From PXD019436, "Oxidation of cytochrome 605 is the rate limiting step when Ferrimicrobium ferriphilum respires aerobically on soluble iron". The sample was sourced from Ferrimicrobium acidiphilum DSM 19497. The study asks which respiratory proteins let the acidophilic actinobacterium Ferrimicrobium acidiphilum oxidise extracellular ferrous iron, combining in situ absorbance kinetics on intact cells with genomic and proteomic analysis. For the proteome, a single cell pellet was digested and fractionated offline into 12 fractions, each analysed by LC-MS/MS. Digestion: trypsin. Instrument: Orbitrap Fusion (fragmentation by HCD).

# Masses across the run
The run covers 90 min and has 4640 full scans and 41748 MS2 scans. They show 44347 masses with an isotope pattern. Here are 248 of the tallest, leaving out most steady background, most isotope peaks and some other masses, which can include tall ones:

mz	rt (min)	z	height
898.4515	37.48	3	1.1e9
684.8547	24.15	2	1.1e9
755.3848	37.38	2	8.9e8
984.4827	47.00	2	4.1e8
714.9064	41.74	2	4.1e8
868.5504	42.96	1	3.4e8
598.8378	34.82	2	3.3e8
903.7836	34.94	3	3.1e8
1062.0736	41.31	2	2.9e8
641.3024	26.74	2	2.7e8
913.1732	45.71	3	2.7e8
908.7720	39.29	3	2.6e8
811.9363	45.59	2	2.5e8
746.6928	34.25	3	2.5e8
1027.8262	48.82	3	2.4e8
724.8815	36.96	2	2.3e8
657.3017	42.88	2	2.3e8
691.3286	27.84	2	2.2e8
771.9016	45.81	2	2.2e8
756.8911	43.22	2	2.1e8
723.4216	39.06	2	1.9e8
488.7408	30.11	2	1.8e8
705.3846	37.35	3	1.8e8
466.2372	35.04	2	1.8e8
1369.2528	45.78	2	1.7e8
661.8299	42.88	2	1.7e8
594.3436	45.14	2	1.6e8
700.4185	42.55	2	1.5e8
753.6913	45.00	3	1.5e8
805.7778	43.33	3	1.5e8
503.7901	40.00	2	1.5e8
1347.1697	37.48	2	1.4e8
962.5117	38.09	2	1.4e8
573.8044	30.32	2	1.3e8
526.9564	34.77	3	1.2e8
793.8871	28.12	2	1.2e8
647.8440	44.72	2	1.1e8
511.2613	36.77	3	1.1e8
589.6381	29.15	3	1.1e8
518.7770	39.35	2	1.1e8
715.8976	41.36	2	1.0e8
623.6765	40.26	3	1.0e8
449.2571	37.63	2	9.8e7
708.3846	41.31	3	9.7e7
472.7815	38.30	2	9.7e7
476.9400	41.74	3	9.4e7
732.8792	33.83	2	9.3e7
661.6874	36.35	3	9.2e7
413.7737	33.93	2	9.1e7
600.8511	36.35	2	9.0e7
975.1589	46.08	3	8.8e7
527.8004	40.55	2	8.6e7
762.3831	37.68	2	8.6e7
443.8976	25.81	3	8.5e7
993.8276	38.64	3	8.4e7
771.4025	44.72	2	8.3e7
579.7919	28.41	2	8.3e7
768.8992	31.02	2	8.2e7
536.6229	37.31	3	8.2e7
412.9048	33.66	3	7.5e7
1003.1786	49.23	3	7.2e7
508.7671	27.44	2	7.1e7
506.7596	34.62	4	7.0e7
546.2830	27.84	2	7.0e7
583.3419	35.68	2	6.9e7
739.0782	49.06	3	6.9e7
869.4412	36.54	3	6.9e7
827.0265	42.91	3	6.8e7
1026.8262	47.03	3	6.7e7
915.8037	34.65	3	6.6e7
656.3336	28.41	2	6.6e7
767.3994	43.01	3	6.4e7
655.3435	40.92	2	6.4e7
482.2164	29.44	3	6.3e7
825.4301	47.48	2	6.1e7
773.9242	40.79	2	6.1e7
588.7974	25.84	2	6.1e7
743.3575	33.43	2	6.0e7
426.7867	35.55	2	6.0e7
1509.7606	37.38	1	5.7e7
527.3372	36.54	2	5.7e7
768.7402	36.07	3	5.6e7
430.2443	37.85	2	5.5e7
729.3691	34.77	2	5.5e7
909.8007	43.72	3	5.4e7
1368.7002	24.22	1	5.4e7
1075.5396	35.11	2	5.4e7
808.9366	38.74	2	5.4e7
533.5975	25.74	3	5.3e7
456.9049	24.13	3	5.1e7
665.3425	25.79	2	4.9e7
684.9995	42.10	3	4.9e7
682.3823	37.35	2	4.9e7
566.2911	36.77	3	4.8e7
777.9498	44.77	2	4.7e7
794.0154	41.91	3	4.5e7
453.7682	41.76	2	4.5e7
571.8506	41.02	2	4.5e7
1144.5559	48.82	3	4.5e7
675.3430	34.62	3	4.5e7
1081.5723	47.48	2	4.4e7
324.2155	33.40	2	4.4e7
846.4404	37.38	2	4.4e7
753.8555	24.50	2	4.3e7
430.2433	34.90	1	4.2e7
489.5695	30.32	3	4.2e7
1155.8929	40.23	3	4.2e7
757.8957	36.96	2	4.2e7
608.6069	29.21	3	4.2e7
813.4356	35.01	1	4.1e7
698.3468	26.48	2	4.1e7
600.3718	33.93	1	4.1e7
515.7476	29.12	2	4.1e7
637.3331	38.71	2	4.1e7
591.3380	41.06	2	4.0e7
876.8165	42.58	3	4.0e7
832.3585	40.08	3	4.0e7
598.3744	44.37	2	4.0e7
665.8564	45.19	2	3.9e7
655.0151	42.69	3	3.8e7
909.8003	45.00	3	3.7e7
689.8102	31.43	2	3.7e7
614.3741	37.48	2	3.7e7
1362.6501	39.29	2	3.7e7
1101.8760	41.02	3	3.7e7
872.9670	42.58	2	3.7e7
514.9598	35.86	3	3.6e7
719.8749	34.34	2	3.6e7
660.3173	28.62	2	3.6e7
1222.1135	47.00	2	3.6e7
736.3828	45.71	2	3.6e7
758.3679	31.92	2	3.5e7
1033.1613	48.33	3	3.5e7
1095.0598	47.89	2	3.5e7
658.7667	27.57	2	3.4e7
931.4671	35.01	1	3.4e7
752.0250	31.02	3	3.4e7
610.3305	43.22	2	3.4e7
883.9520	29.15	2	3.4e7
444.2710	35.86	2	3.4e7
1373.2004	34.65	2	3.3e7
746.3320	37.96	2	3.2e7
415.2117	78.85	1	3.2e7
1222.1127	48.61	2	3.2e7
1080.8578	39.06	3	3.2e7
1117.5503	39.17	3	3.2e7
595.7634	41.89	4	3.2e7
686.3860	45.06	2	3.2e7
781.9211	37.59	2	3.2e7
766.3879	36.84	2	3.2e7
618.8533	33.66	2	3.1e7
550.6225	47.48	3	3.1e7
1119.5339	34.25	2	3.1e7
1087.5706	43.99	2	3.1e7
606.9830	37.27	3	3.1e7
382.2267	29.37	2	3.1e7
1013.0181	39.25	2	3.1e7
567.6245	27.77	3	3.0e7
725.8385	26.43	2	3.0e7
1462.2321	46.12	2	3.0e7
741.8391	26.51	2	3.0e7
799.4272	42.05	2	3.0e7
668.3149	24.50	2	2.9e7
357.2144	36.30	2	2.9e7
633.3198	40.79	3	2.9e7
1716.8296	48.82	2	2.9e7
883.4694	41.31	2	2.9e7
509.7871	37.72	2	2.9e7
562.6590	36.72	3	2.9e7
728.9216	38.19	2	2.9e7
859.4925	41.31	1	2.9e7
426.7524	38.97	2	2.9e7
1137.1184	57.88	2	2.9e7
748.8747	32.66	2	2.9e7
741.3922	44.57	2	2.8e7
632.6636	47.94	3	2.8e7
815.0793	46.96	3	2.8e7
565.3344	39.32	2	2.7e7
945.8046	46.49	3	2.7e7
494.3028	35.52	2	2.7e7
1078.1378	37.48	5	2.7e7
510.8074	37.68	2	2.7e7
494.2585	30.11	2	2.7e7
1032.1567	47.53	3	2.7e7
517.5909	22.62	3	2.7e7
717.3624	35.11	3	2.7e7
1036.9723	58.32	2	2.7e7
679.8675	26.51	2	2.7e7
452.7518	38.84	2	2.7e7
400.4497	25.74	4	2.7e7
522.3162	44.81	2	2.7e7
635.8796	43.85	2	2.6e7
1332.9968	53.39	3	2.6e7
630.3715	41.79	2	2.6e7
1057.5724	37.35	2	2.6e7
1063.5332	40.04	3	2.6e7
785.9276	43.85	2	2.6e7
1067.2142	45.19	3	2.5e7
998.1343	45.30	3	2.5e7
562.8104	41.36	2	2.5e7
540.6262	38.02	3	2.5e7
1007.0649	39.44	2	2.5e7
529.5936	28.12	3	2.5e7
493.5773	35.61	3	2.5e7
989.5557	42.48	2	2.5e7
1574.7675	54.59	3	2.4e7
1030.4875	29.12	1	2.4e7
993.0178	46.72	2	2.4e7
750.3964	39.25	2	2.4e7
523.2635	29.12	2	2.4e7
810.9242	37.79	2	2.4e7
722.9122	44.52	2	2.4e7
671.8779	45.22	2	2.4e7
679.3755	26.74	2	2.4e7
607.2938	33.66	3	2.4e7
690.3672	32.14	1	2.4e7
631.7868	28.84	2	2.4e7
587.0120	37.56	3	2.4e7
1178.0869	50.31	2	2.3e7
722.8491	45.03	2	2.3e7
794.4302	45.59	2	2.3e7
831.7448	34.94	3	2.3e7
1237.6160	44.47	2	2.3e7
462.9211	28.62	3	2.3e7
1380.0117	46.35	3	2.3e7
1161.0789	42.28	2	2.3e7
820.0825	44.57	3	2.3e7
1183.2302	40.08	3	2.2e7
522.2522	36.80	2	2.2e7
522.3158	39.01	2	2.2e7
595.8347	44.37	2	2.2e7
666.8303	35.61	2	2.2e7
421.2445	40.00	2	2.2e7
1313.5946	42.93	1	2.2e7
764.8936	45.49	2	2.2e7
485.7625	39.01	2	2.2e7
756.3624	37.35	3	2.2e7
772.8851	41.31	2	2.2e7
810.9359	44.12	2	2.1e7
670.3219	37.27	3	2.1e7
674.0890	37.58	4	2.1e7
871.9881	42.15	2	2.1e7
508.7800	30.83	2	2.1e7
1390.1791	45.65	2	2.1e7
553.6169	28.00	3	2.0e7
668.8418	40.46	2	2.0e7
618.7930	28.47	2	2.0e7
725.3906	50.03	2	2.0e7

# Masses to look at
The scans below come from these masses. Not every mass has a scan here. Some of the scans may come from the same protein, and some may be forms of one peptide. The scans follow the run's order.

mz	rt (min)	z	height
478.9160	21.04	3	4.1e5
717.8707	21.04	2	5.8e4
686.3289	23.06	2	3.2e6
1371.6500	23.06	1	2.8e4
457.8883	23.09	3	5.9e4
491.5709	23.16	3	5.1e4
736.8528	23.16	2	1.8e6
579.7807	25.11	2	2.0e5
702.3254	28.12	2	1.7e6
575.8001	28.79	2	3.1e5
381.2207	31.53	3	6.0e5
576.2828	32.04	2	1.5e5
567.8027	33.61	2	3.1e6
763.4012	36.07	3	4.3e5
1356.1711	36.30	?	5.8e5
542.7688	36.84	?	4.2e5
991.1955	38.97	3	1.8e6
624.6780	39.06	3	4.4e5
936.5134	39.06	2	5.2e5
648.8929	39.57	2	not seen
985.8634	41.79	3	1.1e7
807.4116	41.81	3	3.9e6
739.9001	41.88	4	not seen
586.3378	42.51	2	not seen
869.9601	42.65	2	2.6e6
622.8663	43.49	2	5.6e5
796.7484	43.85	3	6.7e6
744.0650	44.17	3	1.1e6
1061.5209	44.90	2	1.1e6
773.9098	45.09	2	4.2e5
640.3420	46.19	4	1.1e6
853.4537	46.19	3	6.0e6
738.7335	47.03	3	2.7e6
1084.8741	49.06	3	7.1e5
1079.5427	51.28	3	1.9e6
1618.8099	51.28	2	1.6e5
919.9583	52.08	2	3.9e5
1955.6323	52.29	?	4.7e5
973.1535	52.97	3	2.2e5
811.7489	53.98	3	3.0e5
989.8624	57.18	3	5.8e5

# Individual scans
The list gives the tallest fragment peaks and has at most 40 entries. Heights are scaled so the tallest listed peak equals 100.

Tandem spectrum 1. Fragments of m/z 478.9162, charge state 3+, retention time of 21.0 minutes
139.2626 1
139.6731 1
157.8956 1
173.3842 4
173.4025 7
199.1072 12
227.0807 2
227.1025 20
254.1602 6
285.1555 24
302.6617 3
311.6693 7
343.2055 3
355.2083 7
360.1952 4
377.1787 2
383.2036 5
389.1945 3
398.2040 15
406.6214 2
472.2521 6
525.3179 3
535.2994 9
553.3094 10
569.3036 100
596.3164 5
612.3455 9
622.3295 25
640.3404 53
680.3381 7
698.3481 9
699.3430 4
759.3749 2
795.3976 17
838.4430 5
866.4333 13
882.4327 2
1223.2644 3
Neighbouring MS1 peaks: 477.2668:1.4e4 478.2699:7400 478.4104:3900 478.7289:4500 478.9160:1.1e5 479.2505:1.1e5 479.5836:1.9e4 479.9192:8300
Leading candidate: RPTPTSPEPERPA (prob. 99%)
From: Endoribonuclease YbeY (ybeY, A0A0D8FUP2)
Annotated peaks:
- internal PT, 199.1072
- internal PE, 227.1025
- b2+, 254.1602
- y5++, 285.1555
- b6-H2O++, 311.6693
- y3+, 343.2055
- b3+, 355.2083
- b7-H2O++, 360.1952
- internal PER, 383.2036
- y7-H2O++, 389.1945
- y7++, 398.2040
- y4+, 472.2521
- a5+, 525.3179
- b5-H2O+, 535.2994
- b5+, 553.3094
- y5+, 569.3036
- a6+, 612.3455
- b6-H2O+, 622.3295
- b6+, 640.3404
- y6-H2O+, 680.3381
- y6+, 698.3481
- y7+, 795.3976
- a8+, 838.4430
- b8+, 866.4333
- y8+, 882.4327

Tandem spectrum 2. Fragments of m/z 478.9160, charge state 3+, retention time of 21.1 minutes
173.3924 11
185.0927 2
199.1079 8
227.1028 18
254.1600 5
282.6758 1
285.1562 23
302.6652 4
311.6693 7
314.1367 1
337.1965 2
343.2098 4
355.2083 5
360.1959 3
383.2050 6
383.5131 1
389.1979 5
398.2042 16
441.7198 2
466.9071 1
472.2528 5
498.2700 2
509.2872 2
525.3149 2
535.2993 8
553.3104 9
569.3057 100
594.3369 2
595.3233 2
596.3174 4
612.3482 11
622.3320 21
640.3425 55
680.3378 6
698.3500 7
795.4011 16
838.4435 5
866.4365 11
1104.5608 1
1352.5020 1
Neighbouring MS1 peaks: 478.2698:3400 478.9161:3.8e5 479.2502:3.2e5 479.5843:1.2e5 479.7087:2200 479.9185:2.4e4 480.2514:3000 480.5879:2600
The same precursor as scan 1 and at about the same time. Shared peaks include that scan's b8+, y3+, y4+, y5+, y5++, y6+, y7+ and y7++.
Leading candidate: RPTPTSPEPERPA (prob. 99%)
From: Endoribonuclease YbeY (ybeY, A0A0D8FUP2)
Annotated peaks:
- internal SP, 185.0927
- internal PT, 199.1079
- internal PE, 227.1028
- b2+, 254.1600
- y5++, 285.1562
- b6-H2O++, 311.6693
- internal SPE, 314.1367
- b3-H2O+, 337.1965
- y3+, 343.2098
- b3+, 355.2083
- b7-H2O++, 360.1959
- internal PER, 383.2050
- y7-H2O++, 389.1979
- y7++, 398.2042
- y8++, 441.7198
- y4+, 472.2528
- a5+, 525.3149
- b5-H2O+, 535.2993
- b5+, 553.3104
- y5+, 569.3057
- a6+, 612.3482
- b6-H2O+, 622.3320
- b6+, 640.3425
- y6-H2O+, 680.3378
- y6+, 698.3500
- y7+, 795.4011
- a8+, 838.4435
- b8+, 866.4365

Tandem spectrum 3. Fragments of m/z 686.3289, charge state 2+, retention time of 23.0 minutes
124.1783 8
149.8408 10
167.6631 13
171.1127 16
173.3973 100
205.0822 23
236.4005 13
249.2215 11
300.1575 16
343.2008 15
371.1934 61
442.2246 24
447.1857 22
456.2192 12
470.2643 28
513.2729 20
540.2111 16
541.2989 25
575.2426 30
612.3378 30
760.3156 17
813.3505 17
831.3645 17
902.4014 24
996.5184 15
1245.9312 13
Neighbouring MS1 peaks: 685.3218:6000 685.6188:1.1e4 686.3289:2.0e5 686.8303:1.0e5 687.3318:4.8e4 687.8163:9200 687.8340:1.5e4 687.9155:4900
Leading candidate: VAAEVAAGQQAGNDA (prob. 99%)
From: Dihydrolipoyl dehydrogenase (pdhD1, A0A0D8FUU0)
Annotated peaks:
- b2+, 171.1127
- y2+, 205.0822
- internal AEV, 300.1575
- a4+, 343.2008
- b4+, 371.1934
- y5+, 447.1857
- b5+, 470.2643
- b6+, 541.2989
- y6+, 575.2426
- b7+, 612.3378
- y8+, 760.3156
- y9-H2O+, 813.3505
- y9+, 831.3645
- y10+, 902.4014
- b11+, 996.5184

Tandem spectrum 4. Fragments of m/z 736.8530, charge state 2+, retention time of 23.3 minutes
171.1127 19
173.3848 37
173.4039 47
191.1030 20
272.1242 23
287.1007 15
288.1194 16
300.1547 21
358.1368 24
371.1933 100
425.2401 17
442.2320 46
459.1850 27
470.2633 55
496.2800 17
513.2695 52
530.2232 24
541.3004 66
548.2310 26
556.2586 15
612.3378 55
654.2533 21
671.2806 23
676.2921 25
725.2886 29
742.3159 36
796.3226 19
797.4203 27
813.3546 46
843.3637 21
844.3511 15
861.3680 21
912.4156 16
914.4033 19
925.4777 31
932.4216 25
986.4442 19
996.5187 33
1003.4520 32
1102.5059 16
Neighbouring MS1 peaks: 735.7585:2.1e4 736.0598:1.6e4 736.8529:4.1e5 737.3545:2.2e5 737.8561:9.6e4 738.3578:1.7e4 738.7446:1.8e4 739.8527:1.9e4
Relative to scan 3, the neutral mass is about 101.05 Da heavier. Recurring here: that scan's b2+, b4+, b5+, b6+, b7+ and b11+. Shifted by that mass: scan 3's y5+ to 548.2310 (y6+ here), y6+ to 676.2921 (y7+ here), y8+ to 861.3680 (y9+ here), y9+ to 932.4216 (y10+ here), y10+ to 1003.4520 (y11+ here).
Leading candidate: VAAEVAAGQQAGNDAT (prob. 99%)
From: Dihydrolipoyl dehydrogenase (pdhD1, A0A0D8FUU0)
Annotated peaks:
- b2+, 171.1127
- y2+, 191.1030
- internal AAE, 272.1242
- internal GND, 287.1007
- y3-H2O+, 288.1194
- internal AEV, 300.1547
- internal AGND, 358.1368
- b4+, 371.1933
- y5-H2O+, 459.1850
- b5+, 470.2633
- y6-H2O+, 530.2232
- b6+, 541.3004
- y6+, 548.2310
- b7+, 612.3378
- y7+, 676.2921
- b9+, 797.4203
- y9-H2O+, 843.3637
- y9-NH3+, 844.3511
- y9+, 861.3680
- y10-H2O+, 914.4033
- b10+, 925.4777
- y10+, 932.4216
- b11+, 996.5187
- y11+, 1003.4520
- y12+, 1102.5059

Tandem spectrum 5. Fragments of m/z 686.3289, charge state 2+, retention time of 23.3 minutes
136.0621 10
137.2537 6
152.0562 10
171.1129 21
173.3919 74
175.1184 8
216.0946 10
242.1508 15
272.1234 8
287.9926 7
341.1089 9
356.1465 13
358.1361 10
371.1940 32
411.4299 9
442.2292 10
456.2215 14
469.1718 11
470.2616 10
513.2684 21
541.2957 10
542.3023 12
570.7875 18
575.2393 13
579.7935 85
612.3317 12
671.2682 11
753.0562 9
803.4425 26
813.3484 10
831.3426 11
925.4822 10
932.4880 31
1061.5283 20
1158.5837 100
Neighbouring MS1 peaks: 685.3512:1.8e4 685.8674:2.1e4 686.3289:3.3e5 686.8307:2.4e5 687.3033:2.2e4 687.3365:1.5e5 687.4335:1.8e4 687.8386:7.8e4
Same precursor as scan 3 and at about the same time. Recurring here: that scan's b2+, b4+, b5+, b6+, b7+ and y6+.
Leading candidate: VAAEVAAGQQAGNDA (prob. 99%)
From: Dihydrolipoyl dehydrogenase (pdhD1, A0A0D8FUU0)
Annotated peaks:
- b2+, 171.1129
- b3+, 242.1508
- internal AAE, 272.1234
- y4-H2O+, 358.1361
- b4+, 371.1940
- b5+, 470.2616
- b6+, 541.2957
- y6+, 575.2393
- b7+, 612.3317
- y9-H2O+, 813.3484
- y9+, 831.3426
- b10+, 925.4822

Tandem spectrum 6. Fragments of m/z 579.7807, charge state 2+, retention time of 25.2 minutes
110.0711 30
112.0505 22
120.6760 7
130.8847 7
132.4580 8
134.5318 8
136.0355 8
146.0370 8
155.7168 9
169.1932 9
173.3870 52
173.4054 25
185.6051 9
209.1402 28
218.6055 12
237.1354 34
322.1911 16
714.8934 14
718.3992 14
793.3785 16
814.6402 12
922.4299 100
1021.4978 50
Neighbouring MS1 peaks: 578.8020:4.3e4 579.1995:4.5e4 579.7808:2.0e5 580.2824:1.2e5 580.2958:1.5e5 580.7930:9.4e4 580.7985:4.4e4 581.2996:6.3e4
Leading candidate: HVENVEEFR (prob. 99%)
From: Putative formate dehydrogenase (FEAC_13830, A0A0D8FUU6)
Annotated peaks:
- H immonium, 110.0711
- a2+, 209.1402
- b2+, 237.1354
- y2+, 322.1911
- y7+, 922.4299
- y8+, 1021.4978

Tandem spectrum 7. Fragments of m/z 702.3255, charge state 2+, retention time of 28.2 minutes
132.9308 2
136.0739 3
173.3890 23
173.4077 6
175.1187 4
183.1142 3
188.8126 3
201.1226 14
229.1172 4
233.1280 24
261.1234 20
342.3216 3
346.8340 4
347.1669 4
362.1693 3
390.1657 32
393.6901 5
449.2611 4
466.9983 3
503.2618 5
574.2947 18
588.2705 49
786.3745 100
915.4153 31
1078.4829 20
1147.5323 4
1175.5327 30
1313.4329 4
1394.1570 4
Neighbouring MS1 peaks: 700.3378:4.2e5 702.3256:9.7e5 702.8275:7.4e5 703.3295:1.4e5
Leading candidate: unidentified

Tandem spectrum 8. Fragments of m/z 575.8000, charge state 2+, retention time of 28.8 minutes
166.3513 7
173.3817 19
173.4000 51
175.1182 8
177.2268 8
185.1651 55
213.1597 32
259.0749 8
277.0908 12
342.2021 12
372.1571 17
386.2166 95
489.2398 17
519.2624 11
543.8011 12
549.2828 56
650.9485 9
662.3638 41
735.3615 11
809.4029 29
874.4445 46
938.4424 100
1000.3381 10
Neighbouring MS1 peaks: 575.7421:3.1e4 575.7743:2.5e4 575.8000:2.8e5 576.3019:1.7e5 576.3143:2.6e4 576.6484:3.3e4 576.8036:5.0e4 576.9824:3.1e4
Leading candidate: IVEM(ox)LYPNR (prob. 99%)
From: Prephenate dehydrogenase (FEAC_23620, A0A0D8FRH6)
Annotated peaks:
- y1+, 175.1182
- a2+, 185.1651
- b2+, 213.1597
- b3+, 342.2021
- y3+, 386.2166
- b4+, 489.2398
- y8++, 519.2624
- prec-CH4SO++, 543.8011
- y4+, 549.2828
- y5+, 662.3638
- y6+, 809.4029
- y7-CH4SO+, 874.4445
- y7+, 938.4424

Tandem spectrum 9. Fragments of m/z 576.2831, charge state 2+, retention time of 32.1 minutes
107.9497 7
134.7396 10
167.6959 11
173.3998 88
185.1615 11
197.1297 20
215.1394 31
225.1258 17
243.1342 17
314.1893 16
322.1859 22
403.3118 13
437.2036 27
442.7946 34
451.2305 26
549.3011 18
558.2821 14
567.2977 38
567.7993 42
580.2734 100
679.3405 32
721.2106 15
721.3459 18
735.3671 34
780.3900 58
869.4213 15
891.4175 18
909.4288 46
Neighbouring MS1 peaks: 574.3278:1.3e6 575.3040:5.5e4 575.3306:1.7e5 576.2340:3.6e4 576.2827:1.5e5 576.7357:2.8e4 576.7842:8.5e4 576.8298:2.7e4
Leading candidate: ELETVEEFR (prob. 99%)
From: Bifunctional purine biosynthesis protein PurH (purH, A0A0D8FSY9)
Annotated peaks:
- a2+, 215.1394
- b2-H2O+, 225.1258
- b2+, 243.1342
- y2+, 322.1859
- y3+, 451.2305
- y4+, 580.2734
- y5+, 679.3405
- y6+, 780.3900
- y7-H2O+, 891.4175
- y7+, 909.4288

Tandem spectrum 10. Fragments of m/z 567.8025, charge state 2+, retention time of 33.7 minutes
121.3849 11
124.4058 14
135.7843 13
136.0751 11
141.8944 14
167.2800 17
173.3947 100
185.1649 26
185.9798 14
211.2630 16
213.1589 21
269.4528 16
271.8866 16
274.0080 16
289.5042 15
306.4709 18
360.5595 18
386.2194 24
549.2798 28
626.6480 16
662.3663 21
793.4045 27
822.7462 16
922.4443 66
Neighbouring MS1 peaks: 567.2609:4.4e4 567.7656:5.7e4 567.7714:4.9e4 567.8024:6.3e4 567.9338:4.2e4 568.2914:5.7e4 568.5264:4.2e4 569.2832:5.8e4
Against scan 8, the neutral mass is about 15.99 Da lighter. The peaks in common include that scan's b2+, y3+, y4+ and y5+. Shifted by that mass: that scan's y6+ to 793.4045, y7+ to 922.4443.
Leading candidate: IVEMLYPNR (prob. 99%)
From: Prephenate dehydrogenase (FEAC_23620, A0A0D8FRH6)
Annotated peaks:
- Y immonium, 136.0751
- a2+, 185.1649
- b2+, 213.1589
- y3+, 386.2194
- y4+, 549.2798
- y5+, 662.3663
- y6+, 793.4045
- y7+, 922.4443

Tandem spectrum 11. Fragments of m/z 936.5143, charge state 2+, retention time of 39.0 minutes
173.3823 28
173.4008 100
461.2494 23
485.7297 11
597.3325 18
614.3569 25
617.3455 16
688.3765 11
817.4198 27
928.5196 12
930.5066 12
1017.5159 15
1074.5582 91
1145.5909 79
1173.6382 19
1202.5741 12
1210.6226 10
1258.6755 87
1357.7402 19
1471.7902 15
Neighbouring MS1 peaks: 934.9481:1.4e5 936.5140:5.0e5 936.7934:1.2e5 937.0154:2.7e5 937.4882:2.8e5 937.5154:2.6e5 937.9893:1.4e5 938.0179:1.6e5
Leading candidate: VLSTNVLAGSIEAGVATNR (prob. 99%)
From: Uncharacterized protein (FEAC_22360, A0A0D8FUV7)
Annotated peaks:
- y4+, 461.2494
- b6-NH3+, 597.3325
- b6+, 614.3569
- y6+, 617.3455
- y7+, 688.3765
- y8+, 817.4198
- y9+, 930.5066
- y10+, 1017.5159
- y11+, 1074.5582
- y12+, 1145.5909
- y13+, 1258.6755
- y14+, 1357.7402
- y15+, 1471.7902

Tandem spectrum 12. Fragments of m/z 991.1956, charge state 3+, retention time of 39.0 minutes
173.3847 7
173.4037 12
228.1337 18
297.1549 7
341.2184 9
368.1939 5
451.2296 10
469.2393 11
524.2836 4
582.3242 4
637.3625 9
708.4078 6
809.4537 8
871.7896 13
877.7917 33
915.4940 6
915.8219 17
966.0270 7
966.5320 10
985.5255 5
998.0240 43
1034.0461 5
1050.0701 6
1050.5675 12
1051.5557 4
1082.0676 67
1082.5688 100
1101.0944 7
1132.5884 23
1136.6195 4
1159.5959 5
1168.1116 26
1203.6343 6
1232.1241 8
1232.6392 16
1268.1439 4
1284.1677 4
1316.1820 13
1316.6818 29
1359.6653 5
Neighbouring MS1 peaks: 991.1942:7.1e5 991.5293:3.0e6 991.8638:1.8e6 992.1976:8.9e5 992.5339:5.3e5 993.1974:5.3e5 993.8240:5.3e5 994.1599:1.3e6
Leading candidate: INLPAGAATPAPPVGTALGPHGIQTM(ox)EFVK (prob. 90%)
From: Large ribosomal subunit protein uL11 (rplK, A0A0D8FX04)
Annotated peaks:
- b2+, 228.1337
- internal PAGA, 297.1549
- b3+, 341.2184
- internal PAGAA, 368.1939
- internal PAGAAT, 469.2393
- b7+, 637.3625
- b8+, 708.4078
- b9+, 809.4537
- y27+++, 877.7917
- y19-CH4SO++, 966.0270
- y19-CH4SO++ isotope, 966.5320
- prec-NH3+++, 985.5255
- y19++, 998.0240
- y21-CH4SO++, 1050.0701
- y21-CH4SO++ isotope, 1050.5675
- y21++, 1082.0676
- y21++ isotope, 1082.5688
- y22++, 1132.5884
- y23-NH3++, 1159.5959
- y23++, 1168.1116
- y24++, 1203.6343
- y25++, 1232.1241
- y27++, 1316.1820
- y27++ isotope, 1316.6818
- y12+, 1359.6653

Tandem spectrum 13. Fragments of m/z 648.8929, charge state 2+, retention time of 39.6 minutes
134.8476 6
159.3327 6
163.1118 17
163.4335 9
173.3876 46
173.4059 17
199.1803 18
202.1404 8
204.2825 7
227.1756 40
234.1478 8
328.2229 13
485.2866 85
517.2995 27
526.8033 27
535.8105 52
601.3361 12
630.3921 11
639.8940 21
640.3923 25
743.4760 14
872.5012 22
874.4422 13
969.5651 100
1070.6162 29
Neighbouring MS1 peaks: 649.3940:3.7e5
Leading candidate: LLTPQ(deam)LLPSVSK (prob. 99%)
From: Gamma-glutamylputrescine oxidoreductase (puuB1, A0A0D8FYB6)
Annotated peaks:
- a2+, 199.1803
- b2+, 227.1756
- y2+, 234.1478
- b3+, 328.2229
- y9++, 485.2866
- y5+, 517.2995
- y10-H2O++, 526.8033
- y10++, 535.8105
- y6+, 630.3921
- prec-H2O++, 639.8940
- prec-H2O++ isotope, 640.3923
- y7+, 743.4760
- y8+, 872.5012
- y9+, 969.5651
- y10+, 1070.6162

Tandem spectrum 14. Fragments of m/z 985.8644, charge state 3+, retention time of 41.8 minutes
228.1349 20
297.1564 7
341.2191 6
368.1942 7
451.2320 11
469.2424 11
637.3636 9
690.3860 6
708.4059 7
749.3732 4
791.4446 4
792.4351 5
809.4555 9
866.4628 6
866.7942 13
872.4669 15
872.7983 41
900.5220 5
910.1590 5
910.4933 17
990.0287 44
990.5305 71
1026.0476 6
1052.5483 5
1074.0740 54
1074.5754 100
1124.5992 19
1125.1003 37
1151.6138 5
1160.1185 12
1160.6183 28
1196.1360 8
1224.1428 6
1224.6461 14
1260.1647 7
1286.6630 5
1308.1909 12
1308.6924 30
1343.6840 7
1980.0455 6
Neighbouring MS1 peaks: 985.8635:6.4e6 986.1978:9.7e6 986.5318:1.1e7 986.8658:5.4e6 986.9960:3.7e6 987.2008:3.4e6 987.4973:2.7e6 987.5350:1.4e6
Compared with scan 12, this peptide measures about 15.99 Da lighter. Recurring here: scan 12's b2+, b3+, b7+, b8+ and b9+. Shifted by that mass, divided by the ion's charge: that scan's y12+ to 1343.6840, y19++ to 990.0287, y21++ to 1074.0740, y22++ to 1124.5992, y23++ to 1160.1185.
Leading candidate: INLPAGAATPAPPVGTALGPHGIQTMEFVK (prob. 90%)
From: Large ribosomal subunit protein uL11 (rplK, A0A0D8FX04)
Annotated peaks:
- b2+, 228.1349
- internal PAGA, 297.1564
- b3+, 341.2191
- internal PAGAA, 368.1942
- internal PAGAAT, 469.2424
- b7+, 637.3636
- b8+, 708.4059
- b9-H2O+, 791.4446
- b9-NH3+, 792.4351
- b9+, 809.4555
- y27+++, 872.4669
- y27+++ isotope, 872.7983
- y28+++, 910.1590
- y19++, 990.0287
- y19++ isotope, 990.5305
- y9+, 1052.5483
- y21++, 1074.0740
- y21++ isotope, 1074.5754
- y22++, 1124.5992
- y22++ isotope, 1125.1003
- y23++, 1160.1185
- y23++ isotope, 1160.6183
- y25++, 1224.1428
- y25++ isotope, 1224.6461
- y11+, 1286.6630
- y27++, 1308.1909
- y27++ isotope, 1308.6924
- y12+, 1343.6840

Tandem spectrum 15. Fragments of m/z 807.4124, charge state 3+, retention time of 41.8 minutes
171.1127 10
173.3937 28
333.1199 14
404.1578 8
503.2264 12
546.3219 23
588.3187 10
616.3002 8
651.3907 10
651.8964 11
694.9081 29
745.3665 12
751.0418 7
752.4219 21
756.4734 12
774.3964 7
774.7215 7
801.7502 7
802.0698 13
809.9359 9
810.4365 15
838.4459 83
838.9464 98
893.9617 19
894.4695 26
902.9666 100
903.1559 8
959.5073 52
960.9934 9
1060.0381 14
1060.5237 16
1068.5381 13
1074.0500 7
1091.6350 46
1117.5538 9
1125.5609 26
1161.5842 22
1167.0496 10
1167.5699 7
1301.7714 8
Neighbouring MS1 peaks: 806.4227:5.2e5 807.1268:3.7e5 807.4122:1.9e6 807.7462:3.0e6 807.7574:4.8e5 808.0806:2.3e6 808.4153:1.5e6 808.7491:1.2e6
Leading candidate: VANW(diox)LEGDDSPLPTHQLLNLR (prob. 90%)
From: Bifunctional purine biosynthesis protein PurH (purH, A0A0D8FSY9)
Annotated peaks:
- b2+, 171.1127
- internal NW(diox), 333.1199
- internal ANW(diox), 404.1578
- b4+, 503.2264
- y9++, 546.3219
- y11++, 651.3907
- y11++ isotope, 651.8964
- y12++, 694.9081
- y13++, 752.4219
- y6+, 756.4734
- y20+++, 774.3964
- y14++, 809.9359
- y14++ isotope, 810.4365
- y15++, 838.4459
- y15++ isotope, 838.9464
- y16-H2O++, 893.9617
- y16-H2O++ isotope, 894.4695
- y16++, 902.9666
- y17++, 959.5073
- y18-NH3++, 1060.0381
- y18++, 1068.5381
- y9+, 1091.6350
- y19++, 1125.5609
- y11+, 1301.7714

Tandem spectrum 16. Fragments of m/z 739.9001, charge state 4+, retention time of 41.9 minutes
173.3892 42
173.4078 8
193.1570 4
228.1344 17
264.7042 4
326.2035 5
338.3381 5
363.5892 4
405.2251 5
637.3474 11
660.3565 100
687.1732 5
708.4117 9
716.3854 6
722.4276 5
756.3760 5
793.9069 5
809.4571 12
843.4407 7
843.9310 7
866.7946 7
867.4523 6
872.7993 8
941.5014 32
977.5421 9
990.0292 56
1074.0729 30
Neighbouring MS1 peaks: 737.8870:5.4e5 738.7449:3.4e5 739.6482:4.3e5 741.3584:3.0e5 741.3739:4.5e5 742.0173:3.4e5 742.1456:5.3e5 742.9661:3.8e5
Leading candidate: INLPAGAATPAPPVGTALGPHGIQTMEFVK as its M+1 isotope (prob. 60%) / something else (prob. 40%)
From: Large ribosomal subunit protein uL11 (rplK, A0A0D8FX04), if the peptide is right
Annotated peaks:
- b2+, 228.1344
- internal LGPH, 405.2251
- y19+++, 660.3565
- b8+, 708.4117
- y21+++, 716.3854
- b9+, 809.4571
- y16++, 843.4407
- y18++, 941.5014
- b11+, 977.5421
- y19++, 990.0292
- y21++, 1074.0729

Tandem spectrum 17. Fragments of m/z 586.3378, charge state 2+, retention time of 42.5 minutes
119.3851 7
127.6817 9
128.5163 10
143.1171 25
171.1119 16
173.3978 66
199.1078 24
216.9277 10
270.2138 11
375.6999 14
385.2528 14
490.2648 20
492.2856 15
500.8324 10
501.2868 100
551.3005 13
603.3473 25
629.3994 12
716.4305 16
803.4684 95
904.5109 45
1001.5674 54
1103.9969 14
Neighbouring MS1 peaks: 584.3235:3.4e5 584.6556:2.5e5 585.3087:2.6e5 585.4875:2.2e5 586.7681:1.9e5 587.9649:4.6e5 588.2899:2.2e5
Leading candidate: GIPTSILDSLR (prob. 99%)
From: Gamma-glutamylputrescine oxidoreductase (puuB1, A0A0D8FYB6)
Annotated peaks:
- a2+, 143.1171
- b2+, 171.1119
- internal PT, 199.1078
- y4+, 490.2648
- y9-H2O++, 492.2856
- y9++, 501.2868
- y5+, 603.3473
- y6+, 716.4305
- y7+, 803.4684
- y8+, 904.5109
- y9+, 1001.5674

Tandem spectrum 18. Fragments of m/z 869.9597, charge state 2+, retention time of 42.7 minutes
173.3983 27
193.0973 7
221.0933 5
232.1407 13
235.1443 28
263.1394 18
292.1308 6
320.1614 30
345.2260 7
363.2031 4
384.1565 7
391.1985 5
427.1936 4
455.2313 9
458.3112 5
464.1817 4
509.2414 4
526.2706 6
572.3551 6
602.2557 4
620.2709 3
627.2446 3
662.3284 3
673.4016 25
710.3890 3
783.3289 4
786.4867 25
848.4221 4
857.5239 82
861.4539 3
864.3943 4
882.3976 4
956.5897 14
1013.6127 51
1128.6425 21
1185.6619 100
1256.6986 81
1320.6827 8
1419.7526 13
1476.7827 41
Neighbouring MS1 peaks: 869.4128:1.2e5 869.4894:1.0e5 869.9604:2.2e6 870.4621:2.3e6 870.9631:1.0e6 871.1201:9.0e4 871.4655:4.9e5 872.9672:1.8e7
Leading candidate: VYGYAGDGVALTNLIGR (prob. 99%)
From: Gamma-glutamylputrescine oxidoreductase (puuB1, A0A0D8FYB6)
Annotated peaks:
- internal YG-CO, 193.0973
- internal YG, 221.0933
- y2+, 232.1407
- a2+, 235.1443
- b2+, 263.1394
- internal GYA, 292.1308
- b3+, 320.1614
- y3+, 345.2260
- internal YGY, 384.1565
- y4+, 458.3112
- y5+, 572.3551
- y6+, 673.4016
- y14++, 710.3890
- b8+, 783.3289
- y7+, 786.4867
- y8+, 857.5239
- prec-NH3++, 861.4539
- b9-H2O+, 864.3943
- b9+, 882.3976
- y9+, 956.5897
- y10+, 1013.6127
- y11+, 1128.6425
- y12+, 1185.6619
- y13+, 1256.6986
- y14+, 1419.7526
- y15+, 1476.7827

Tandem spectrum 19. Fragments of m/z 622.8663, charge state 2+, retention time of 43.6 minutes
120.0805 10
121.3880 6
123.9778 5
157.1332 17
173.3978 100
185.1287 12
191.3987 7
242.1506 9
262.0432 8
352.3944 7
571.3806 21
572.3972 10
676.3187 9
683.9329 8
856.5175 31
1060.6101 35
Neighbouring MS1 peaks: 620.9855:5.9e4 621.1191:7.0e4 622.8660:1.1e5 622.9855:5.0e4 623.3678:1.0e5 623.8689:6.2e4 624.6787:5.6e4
Leading candidate: ALGFGEVPTLLK (prob. 90%)
From: Sulfate/thiosulfate import ATP-binding protein CysA (cysA2, A0A0D8FQU2)
Annotated peaks:
- F immonium, 120.0805
- a2+, 157.1332
- b2+, 185.1287
- b3+, 242.1506
- y5+, 571.3806
- y8+, 856.5175
- y10+, 1060.6101

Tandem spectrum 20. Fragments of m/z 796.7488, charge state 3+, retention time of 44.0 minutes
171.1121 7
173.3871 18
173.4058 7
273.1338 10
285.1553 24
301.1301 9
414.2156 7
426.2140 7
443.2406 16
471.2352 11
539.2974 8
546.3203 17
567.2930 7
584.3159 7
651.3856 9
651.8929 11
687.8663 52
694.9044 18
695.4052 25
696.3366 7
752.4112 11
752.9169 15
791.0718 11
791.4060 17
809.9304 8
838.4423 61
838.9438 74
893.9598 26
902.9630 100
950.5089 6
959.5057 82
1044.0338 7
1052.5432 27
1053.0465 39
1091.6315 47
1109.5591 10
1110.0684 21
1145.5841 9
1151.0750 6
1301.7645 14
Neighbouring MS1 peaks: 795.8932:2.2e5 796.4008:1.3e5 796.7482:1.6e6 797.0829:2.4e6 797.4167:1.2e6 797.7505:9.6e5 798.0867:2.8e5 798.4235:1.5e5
Relative to scan 15, this peptide measures about 31.99 Da lighter. Recurring here: that scan's y11+, y11++, y12++, y13++, y14++, y15++, y16++ and y17++. Shifted by that mass, divided by the ion's charge: scan 15's b4+ to 471.2352, y18++ to 1052.5432, y19++ to 1109.5591.
Leading candidate: VANWLEGDDSPLPTHQLLNLR (prob. 99%)
From: Bifunctional purine biosynthesis protein PurH (purH, A0A0D8FSY9)
Annotated peaks:
- b2+, 171.1121
- internal NW-CO, 273.1338
- b3+, 285.1553
- internal NW, 301.1301
- internal NWL, 414.2156
- a4+, 443.2406
- b4+, 471.2352
- y9++, 546.3203
- b5-NH3+, 567.2930
- b5+, 584.3159
- y11++, 651.3856
- y11++ isotope, 651.8929
- y12++, 694.9044
- y12++ isotope, 695.4052
- b6-NH3+, 696.3366
- y13++, 752.4112
- y13++ isotope, 752.9169
- prec-NH3+++, 791.0718
- prec-NH3+++ isotope, 791.4060
- y14++, 809.9304
- y15++, 838.4423
- y15++ isotope, 838.9438
- y16-H2O++, 893.9598
- y16++, 902.9630
- y17-H2O++, 950.5089
- y17++, 959.5057
- y18-NH3++, 1044.0338
- y18++, 1052.5432
- y18++ isotope, 1053.0465
- y9+, 1091.6315
- y19++, 1109.5591
- y19++ isotope, 1110.0684
- y11+, 1301.7645

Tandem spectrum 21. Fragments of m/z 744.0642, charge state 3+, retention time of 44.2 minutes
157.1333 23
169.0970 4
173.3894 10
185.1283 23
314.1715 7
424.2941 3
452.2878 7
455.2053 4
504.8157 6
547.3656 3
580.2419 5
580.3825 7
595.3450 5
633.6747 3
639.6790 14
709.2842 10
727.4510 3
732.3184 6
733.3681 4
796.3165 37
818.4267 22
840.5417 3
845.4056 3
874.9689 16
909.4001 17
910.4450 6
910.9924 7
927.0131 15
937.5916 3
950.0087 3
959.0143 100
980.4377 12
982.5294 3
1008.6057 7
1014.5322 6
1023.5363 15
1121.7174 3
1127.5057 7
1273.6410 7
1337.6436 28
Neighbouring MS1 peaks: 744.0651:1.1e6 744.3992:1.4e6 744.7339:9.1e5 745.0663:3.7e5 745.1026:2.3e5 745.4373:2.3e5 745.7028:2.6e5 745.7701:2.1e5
Leading candidate: ALEPAIGLKPIFALSEM(ox)EER (prob. 99%)
From: Putative formate dehydrogenase (FEAC_13830, A0A0D8FUU6)
Annotated peaks:
- a2+, 157.1333
- internal PA, 169.0970
- b2+, 185.1283
- b3+, 314.1715
- internal PAIGL, 452.2878
- y7++, 455.2053
- y4+, 580.2419
- internal PAIGLK, 580.3825
- b6+, 595.3450
- y17+++, 639.6790
- y5+, 709.2842
- y6-CH4SO+, 732.3184
- y12++, 733.3681
- y6+, 796.3165
- y14++, 818.4267
- y7-CH4SO+, 845.4056
- y15++, 874.9689
- y7+, 909.4001
- y17-CH4SO++, 927.0131
- y17-H2O++, 950.0087
- y17++, 959.0143
- y8+, 980.4377
- y18-H2O++, 1014.5322
- y18++, 1023.5363
- y9+, 1127.5057
- y11-CH4SO+, 1273.6410
- y11+, 1337.6436

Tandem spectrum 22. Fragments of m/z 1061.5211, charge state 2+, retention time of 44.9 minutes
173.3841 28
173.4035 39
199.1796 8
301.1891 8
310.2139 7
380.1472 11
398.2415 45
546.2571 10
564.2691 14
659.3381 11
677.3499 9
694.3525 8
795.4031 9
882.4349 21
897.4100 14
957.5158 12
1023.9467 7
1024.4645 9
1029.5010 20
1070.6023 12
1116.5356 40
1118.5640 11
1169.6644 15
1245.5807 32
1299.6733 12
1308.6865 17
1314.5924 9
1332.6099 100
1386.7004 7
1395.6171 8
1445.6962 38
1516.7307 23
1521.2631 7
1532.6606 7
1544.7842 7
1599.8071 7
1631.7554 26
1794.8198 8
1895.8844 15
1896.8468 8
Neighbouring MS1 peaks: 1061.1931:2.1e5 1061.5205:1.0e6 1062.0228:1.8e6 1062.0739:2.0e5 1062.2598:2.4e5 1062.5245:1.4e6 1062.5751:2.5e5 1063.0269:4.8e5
Leading candidate: ILTYDALSESFSTYNLER (prob. 99%)
From: Putative adenylyltransferase/sulfurtransferase MoeZ (moeZ, A0A0D8FYZ0)
Annotated peaks:
- a2+, 199.1796
- b3-H2O+, 310.2139
- internal TYD, 380.1472
- b6-H2O+, 659.3381
- b6+, 677.3499
- y5+, 694.3525
- y6+, 795.4031
- y7+, 882.4349
- y8+, 1029.5010
- y9+, 1116.5356
- y10+, 1245.5807
- y11-H2O+, 1314.5924
- y11+, 1332.6099
- y12+, 1445.6962
- y13+, 1516.7307
- y14+, 1631.7554
- y15+, 1794.8198
- y16+, 1895.8844

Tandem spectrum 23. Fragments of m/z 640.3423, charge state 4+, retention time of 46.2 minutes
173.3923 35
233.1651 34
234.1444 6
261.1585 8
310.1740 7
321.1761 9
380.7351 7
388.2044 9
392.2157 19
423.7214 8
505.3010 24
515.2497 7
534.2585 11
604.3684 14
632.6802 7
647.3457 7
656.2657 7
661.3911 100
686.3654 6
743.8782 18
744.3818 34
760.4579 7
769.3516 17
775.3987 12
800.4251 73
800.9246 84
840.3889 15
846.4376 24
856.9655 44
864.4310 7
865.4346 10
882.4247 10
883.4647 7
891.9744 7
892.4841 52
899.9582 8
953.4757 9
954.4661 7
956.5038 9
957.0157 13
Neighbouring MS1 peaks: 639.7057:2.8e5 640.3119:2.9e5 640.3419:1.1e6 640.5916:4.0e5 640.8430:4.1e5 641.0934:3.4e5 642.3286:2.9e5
Leading candidate: FIADSLQAIIDRDGPDAVGVIASSK (prob. 99%)
From: Putative formate dehydrogenase (FEAC_13830, A0A0D8FUU6)
Annotated peaks:
- a2+, 233.1651
- y2+, 234.1444
- b2+, 261.1585
- y3+, 321.1761
- y8++, 380.7351
- y4+, 392.2157
- y5+, 505.3010
- b5+, 534.2585
- y6+, 604.3684
- b6+, 647.3457
- y7+, 661.3911
- y14++, 686.3654
- y15++, 743.8782
- y8+, 760.4579
- b7+, 775.3987
- y16++, 800.4251
- y16++ isotope, 800.9246
- b8+, 846.4376
- y17++, 856.9655
- b16++, 864.4310
- y18-H2O++, 883.4647
- y18++, 892.4841
- b17++, 899.9582
- y19++, 956.5038

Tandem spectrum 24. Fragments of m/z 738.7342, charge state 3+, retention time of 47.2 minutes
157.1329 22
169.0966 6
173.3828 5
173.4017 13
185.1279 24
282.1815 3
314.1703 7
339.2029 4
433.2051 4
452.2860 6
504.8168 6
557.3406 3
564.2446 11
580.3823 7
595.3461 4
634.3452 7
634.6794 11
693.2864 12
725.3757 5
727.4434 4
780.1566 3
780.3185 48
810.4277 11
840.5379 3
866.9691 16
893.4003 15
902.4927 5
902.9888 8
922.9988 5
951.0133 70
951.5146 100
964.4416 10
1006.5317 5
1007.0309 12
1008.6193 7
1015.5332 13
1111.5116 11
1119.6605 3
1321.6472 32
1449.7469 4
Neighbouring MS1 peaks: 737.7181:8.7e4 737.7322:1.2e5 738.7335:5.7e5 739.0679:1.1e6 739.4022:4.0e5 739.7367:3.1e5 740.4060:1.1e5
Relative to scan 21, this peptide measures about 15.99 Da lighter. Recurring here: scan 21's b2+, b3+ and b6+. Moved by the same mass: that scan's y4+ to 564.2446, y5+ to 693.2864, y6+ to 780.3185, y7+ to 893.4003, y8+ to 964.4416.
Leading candidate: ALEPAIGLKPIFALSEMEER (prob. 99%)
From: Putative formate dehydrogenase (FEAC_13830, A0A0D8FUU6)
Annotated peaks:
- a2+, 157.1329
- internal PA, 169.0966
- b2+, 185.1279
- internal PAI, 282.1815
- b3+, 314.1703
- internal PAIG, 339.2029
- y3+, 433.2051
- internal PAIGL, 452.2860
- y4+, 564.2446
- internal PAIGLK, 580.3823
- b6+, 595.3461
- y17+++, 634.3452
- y17+++ isotope, 634.6794
- y5+, 693.2864
- y12++, 725.3757
- y6+, 780.3185
- y14++, 810.4277
- y15++, 866.9691
- y7+, 893.4003
- y16++, 902.4927
- y16++ isotope, 902.9888
- y17++, 951.0133
- y17++ isotope, 951.5146
- y8+, 964.4416
- y18-H2O++, 1006.5317
- y18-NH3++, 1007.0309
- y18++, 1015.5332
- y9+, 1111.5116
- y11+, 1321.6472
- y12+, 1449.7469

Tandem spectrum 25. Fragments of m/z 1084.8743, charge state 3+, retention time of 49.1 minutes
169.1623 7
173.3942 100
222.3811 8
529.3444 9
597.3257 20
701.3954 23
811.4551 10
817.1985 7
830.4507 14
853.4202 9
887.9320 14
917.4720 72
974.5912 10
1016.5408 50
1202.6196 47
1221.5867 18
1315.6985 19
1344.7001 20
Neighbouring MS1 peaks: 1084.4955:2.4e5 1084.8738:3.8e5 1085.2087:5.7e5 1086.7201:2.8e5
Leading candidate: TIPLIGTDPGTSM(ox)ATTNSYLWVSEGDQLLR (prob. 90%)
From: Uncharacterized protein (FEAC_22360, A0A0D8FUV7)
Annotated peaks:
- y4+, 529.3444
- internal PLIGTD, 597.3257
- y6+, 701.3954
- b8+, 811.4551
- y8+, 917.4720
- y9+, 1016.5408
- y10+, 1202.6196
- y22++, 1221.5867
- y11+, 1315.6985

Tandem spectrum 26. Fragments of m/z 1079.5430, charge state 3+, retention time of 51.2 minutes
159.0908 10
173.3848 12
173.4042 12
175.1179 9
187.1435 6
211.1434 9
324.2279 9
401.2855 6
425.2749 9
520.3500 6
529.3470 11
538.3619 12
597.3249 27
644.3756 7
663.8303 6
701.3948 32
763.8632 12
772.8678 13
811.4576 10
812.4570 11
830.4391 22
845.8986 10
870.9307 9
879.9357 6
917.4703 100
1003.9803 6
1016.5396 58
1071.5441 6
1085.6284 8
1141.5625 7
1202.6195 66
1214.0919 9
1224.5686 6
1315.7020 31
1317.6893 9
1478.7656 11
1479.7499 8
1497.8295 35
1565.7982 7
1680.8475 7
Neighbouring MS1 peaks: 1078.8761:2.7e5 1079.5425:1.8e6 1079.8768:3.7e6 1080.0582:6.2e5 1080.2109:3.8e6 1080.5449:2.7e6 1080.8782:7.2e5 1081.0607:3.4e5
Relative to scan 25, the neutral mass is about 15.99 Da lighter. Recurring here: that scan's b8+, y4+, y6+, y8+, y9+, y10+ and y11+.
Leading candidate: TIPLIGTDPGTSMATTNSYLWVSEGDQLLR (prob. 99%)
From: Uncharacterized protein (FEAC_22360, A0A0D8FUV7)
Annotated peaks:
- W immonium, 159.0908
- y1+, 175.1179
- a2+, 187.1435
- internal IP, 211.1434
- internal IPL, 324.2279
- y3+, 401.2855
- b4+, 425.2749
- b5-H2O+, 520.3500
- y4+, 529.3470
- b5+, 538.3619
- internal PLIGTD, 597.3249
- y5+, 644.3756
- y6+, 701.3948
- b8+, 811.4576
- y7+, 830.4391
- y8+, 917.4703
- y9+, 1016.5396
- y10+, 1202.6195
- y11+, 1315.7020
- y12+, 1478.7656
- y13+, 1565.7982

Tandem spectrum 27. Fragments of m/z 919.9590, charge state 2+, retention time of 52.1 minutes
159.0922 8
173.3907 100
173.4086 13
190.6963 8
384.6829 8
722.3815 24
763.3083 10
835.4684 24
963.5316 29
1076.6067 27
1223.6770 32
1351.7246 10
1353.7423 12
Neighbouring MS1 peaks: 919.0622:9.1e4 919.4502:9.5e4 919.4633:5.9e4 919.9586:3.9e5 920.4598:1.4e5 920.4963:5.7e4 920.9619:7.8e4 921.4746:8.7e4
Leading candidate: DEGWQFLQLGTFIER (prob. 90%)
From: DUF403 domain-containing protein (FEAC_01600, A0A0D8FY23)
Annotated peaks:
- W immonium, 159.0922
- y6+, 722.3815
- b6+, 763.3083
- y7+, 835.4684
- y8+, 963.5316
- y9+, 1076.6067
- y10+, 1223.6770
- y11+, 1351.7246

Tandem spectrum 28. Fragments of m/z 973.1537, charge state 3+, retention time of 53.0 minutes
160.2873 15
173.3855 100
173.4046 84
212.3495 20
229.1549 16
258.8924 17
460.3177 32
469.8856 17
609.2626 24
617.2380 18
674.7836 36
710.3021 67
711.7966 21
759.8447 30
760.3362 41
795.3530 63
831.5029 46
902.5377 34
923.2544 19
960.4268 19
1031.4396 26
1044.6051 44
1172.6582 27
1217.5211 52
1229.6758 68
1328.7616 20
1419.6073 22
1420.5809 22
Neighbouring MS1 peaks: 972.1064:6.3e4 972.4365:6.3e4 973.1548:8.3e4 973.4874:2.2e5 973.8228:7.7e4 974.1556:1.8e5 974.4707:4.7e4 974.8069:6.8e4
Leading candidate: VPSQ(deam)AEMTDAWMAVAVGQAAASNAVTIVK (prob. 70%) / something else (prob. 30%)
From: Bifunctional purine biosynthesis protein PurH (purH, A0A0D8FSY9), if the peptide is right
Annotated peaks:
- y2-NH3+, 229.1549
- y4+, 460.3177
- y8+, 831.5029
- y9+, 902.5377
- b10+, 1031.4396
- y11+, 1044.6051
- y12+, 1172.6582
- b11+, 1217.5211
- y13+, 1229.6758
- y14+, 1328.7616
- b13+, 1419.6073

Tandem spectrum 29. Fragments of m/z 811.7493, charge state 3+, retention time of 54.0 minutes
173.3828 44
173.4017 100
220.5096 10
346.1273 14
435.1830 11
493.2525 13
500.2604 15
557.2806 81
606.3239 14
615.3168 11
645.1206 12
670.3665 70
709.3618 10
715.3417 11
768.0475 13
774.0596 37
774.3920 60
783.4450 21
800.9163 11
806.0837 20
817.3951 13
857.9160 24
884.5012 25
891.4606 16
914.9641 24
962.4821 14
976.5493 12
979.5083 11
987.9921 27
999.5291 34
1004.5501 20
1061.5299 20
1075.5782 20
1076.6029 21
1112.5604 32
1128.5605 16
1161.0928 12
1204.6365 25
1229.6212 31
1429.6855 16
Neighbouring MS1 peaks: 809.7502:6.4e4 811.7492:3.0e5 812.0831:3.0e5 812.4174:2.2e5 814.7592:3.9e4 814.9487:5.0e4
Leading candidate: IPTFFLDGLAETQ(deam)DTLLGTSHR (prob. 99%)
From: Phosphoserine aminotransferase (serC, A0A0D8FYL1)
Annotated peaks:
- internal TQ(deam)D, 346.1273
- y4+, 500.2604
- y5+, 557.2806
- b5+, 606.3239
- y11++, 615.3168
- y6+, 670.3665
- y13++, 715.3417
- y21+++, 774.0596
- y21+++ isotope, 774.3920
- y7+, 783.4450
- prec-NH3+++, 806.0837
- y16++, 857.9160
- y8+, 884.5012
- b8+, 891.4606
- a9+, 976.5493
- y18++, 987.9921
- y9+, 999.5291
- b9+, 1004.5501
- y19++, 1061.5299
- b10+, 1075.5782
- y10+, 1128.5605
- b11+, 1204.6365
- y11+, 1229.6212
- y13+, 1429.6855

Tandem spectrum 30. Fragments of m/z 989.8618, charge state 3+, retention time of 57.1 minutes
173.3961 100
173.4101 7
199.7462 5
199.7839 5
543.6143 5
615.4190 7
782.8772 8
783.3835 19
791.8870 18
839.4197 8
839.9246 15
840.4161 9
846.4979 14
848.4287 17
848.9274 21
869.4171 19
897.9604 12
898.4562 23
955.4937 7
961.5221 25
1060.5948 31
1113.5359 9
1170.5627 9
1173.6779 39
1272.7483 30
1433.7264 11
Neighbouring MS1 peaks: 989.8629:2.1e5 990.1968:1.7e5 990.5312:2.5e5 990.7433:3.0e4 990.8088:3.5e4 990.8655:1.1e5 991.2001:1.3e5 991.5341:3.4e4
Leading candidate: ASPLYHAEPFGPVDTLVIVDTTAELLAK (prob. 90%)
From: 4-(Hydroxymethyl)benzenesulfonate dehydrogenase TsaD1 (tsaD1, A0A0D8FVS9)
Annotated peaks:
- b15-H2O++, 782.8772
- b15++, 791.8870
- b16-H2O++, 839.4197
- b16-H2O++ isotope, 839.9246
- y8+, 846.4979
- b16++, 848.4287
- b16++ isotope, 848.9274
- b8+, 869.4171
- b17++, 897.9604
- b17++ isotope, 898.4562
- y9+, 961.5221
- y10+, 1060.5948
- b10+, 1113.5359
- b11+, 1170.5627
- y11+, 1173.6779
- y12+, 1272.7483

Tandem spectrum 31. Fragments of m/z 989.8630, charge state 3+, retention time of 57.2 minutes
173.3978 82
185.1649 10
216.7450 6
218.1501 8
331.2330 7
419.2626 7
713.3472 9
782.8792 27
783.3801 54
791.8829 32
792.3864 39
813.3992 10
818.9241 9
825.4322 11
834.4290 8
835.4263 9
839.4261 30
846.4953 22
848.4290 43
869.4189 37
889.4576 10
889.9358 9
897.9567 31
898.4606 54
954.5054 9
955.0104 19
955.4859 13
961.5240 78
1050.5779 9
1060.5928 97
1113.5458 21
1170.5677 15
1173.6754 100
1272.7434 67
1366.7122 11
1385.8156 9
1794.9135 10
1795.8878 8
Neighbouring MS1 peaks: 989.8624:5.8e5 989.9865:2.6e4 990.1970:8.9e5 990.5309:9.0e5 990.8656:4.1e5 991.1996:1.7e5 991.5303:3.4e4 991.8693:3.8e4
The same precursor as scan 30 and at about the same time. Shared peaks include scan 30's b15++, b16++, b17++, y8+, y9+, y10+, y11+ and y12+.
Leading candidate: ASPLYHAEPFGPVDTLVIVDTTAELLAK (prob. 90%)
From: 4-(Hydroxymethyl)benzenesulfonate dehydrogenase TsaD1 (tsaD1, A0A0D8FVS9)
Annotated peaks:
- y2+, 218.1501
- y3+, 331.2330
- b15-H2O++, 782.8792
- b15++, 791.8829
- b15++ isotope, 792.3864
- b16-H2O++, 839.4261
- y8+, 846.4953
- b16++, 848.4290
- b8+, 869.4189
- b17++, 897.9567
- b17++ isotope, 898.4606
- b18++, 954.5054
- b18++ isotope, 955.0104
- y9+, 961.5240
- y10+, 1060.5928
- b10+, 1113.5458
- b11+, 1170.5677
- y11+, 1173.6754
- y12+, 1272.7434
- b26-H2O++, 1366.7122
- y13+, 1385.8156
- b17+, 1794.9135

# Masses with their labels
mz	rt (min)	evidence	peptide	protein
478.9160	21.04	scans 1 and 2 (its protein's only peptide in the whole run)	RPTPTSPEPERPA	ybeY (rests on one peptide)
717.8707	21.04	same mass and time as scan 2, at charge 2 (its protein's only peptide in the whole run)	RPTPTSPEPERPA	ybeY (rests on one peptide)
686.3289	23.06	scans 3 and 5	VAAEVAAGQQAGNDA	pdhD1
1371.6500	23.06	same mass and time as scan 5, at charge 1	VAAEVAAGQQAGNDA	pdhD1
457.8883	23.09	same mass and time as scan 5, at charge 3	VAAEVAAGQQAGNDA	pdhD1
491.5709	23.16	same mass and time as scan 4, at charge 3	VAAEVAAGQQAGNDAT	pdhD1
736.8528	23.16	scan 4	VAAEVAAGQQAGNDAT	pdhD1
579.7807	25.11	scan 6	HVENVEEFR	Putative formate dehydrogenase (A0A0D8FUU6)
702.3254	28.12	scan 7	unknown	-
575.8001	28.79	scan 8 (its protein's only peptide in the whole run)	IVEM(ox)LYPNR	Prephenate dehydrogenase (A0A0D8FRH6) (rests on one peptide)
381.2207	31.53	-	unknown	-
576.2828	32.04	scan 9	ELETVEEFR	purH
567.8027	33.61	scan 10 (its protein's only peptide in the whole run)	IVEMLYPNR	Prephenate dehydrogenase (A0A0D8FRH6) (rests on one peptide)
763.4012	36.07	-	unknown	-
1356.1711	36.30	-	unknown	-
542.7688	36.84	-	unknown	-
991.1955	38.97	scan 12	INLPAGAATPAPPVGTALGPHGIQTM(ox)EFVK	rplK
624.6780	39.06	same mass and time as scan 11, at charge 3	VLSTNVLAGSIEAGVATNR	Uncharacterized protein (A0A0D8FUV7)
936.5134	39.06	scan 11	VLSTNVLAGSIEAGVATNR	Uncharacterized protein (A0A0D8FUV7)
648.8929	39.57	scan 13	LLTPQ(deam)LLPSVSK	puuB1
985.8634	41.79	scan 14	INLPAGAATPAPPVGTALGPHGIQTMEFVK	rplK
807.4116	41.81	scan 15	VANW(diox)LEGDDSPLPTHQLLNLR	purH
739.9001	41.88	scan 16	INLPAGAATPAPPVGTALGPHGIQTMEFVK as its M+1 isotope (uncertain)	rplK, if the peptide is right
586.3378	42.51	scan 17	GIPTSILDSLR	puuB1
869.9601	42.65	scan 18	VYGYAGDGVALTNLIGR	puuB1
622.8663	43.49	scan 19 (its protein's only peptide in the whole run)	ALGFGEVPTLLK	cysA2 (rests on one peptide)
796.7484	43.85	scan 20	VANWLEGDDSPLPTHQLLNLR	purH
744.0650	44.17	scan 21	ALEPAIGLKPIFALSEM(ox)EER	Putative formate dehydrogenase (A0A0D8FUU6)
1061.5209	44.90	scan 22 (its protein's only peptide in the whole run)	ILTYDALSESFSTYNLER	moeZ (rests on one peptide)
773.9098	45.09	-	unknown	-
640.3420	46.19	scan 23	FIADSLQAIIDRDGPDAVGVIASSK	Putative formate dehydrogenase (A0A0D8FUU6)
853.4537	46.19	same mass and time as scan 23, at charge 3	FIADSLQAIIDRDGPDAVGVIASSK	Putative formate dehydrogenase (A0A0D8FUU6)
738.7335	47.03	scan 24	ALEPAIGLKPIFALSEMEER	Putative formate dehydrogenase (A0A0D8FUU6)
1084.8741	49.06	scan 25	TIPLIGTDPGTSM(ox)ATTNSYLWVSEGDQLLR	Uncharacterized protein (A0A0D8FUV7)
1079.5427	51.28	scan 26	TIPLIGTDPGTSMATTNSYLWVSEGDQLLR	Uncharacterized protein (A0A0D8FUV7)
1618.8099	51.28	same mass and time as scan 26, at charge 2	TIPLIGTDPGTSMATTNSYLWVSEGDQLLR	Uncharacterized protein (A0A0D8FUV7)
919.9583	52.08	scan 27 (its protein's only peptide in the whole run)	DEGWQFLQLGTFIER	DUF403 domain-containing protein (A0A0D8FY23) (rests on one peptide)
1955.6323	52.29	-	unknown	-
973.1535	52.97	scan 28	VPSQ(deam)AEMTDAWMAVAVGQAAASNAVTIVK (uncertain)	purH, if the peptide is right
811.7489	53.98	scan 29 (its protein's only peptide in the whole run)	IPTFFLDGLAETQ(deam)DTLLGTSHR	serC (rests on one peptide)
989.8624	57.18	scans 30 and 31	ASPLYHAEPFGPVDTLVIVDTTAELLAK	tsaD1

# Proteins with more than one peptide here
- Scans 3, 4 and 5: 2 peptides of Dihydrolipoyl dehydrogenase (pdhD1, A0A0D8FUU0). These scans cover residues 333-348 of its 478 residues.
- Scans 6, 21, 23 and 24: 3 peptides of Putative formate dehydrogenase (FEAC_13830, A0A0D8FUU6). These scans cover residues 233-252, 337-361 and 499-507 of its 995 residues.
- Scans 9, 15 and 20: 2 peptides of Bifunctional purine biosynthesis protein PurH (purH, A0A0D8FSY9). These scans cover residues 173-193 and 363-371 of its 495 residues. Scan 28 may belong here too.
- Scans 11, 25 and 26: 2 peptides of Uncharacterized protein (FEAC_22360, A0A0D8FUV7). These scans cover residues 135-153 and 181-210 of its 405 residues.
- Scans 13, 17 and 18: 3 peptides of Gamma-glutamylputrescine oxidoreductase (puuB1, A0A0D8FYB6). These scans cover residues 362-378, 384-395 and 431-441 of its 449 residues.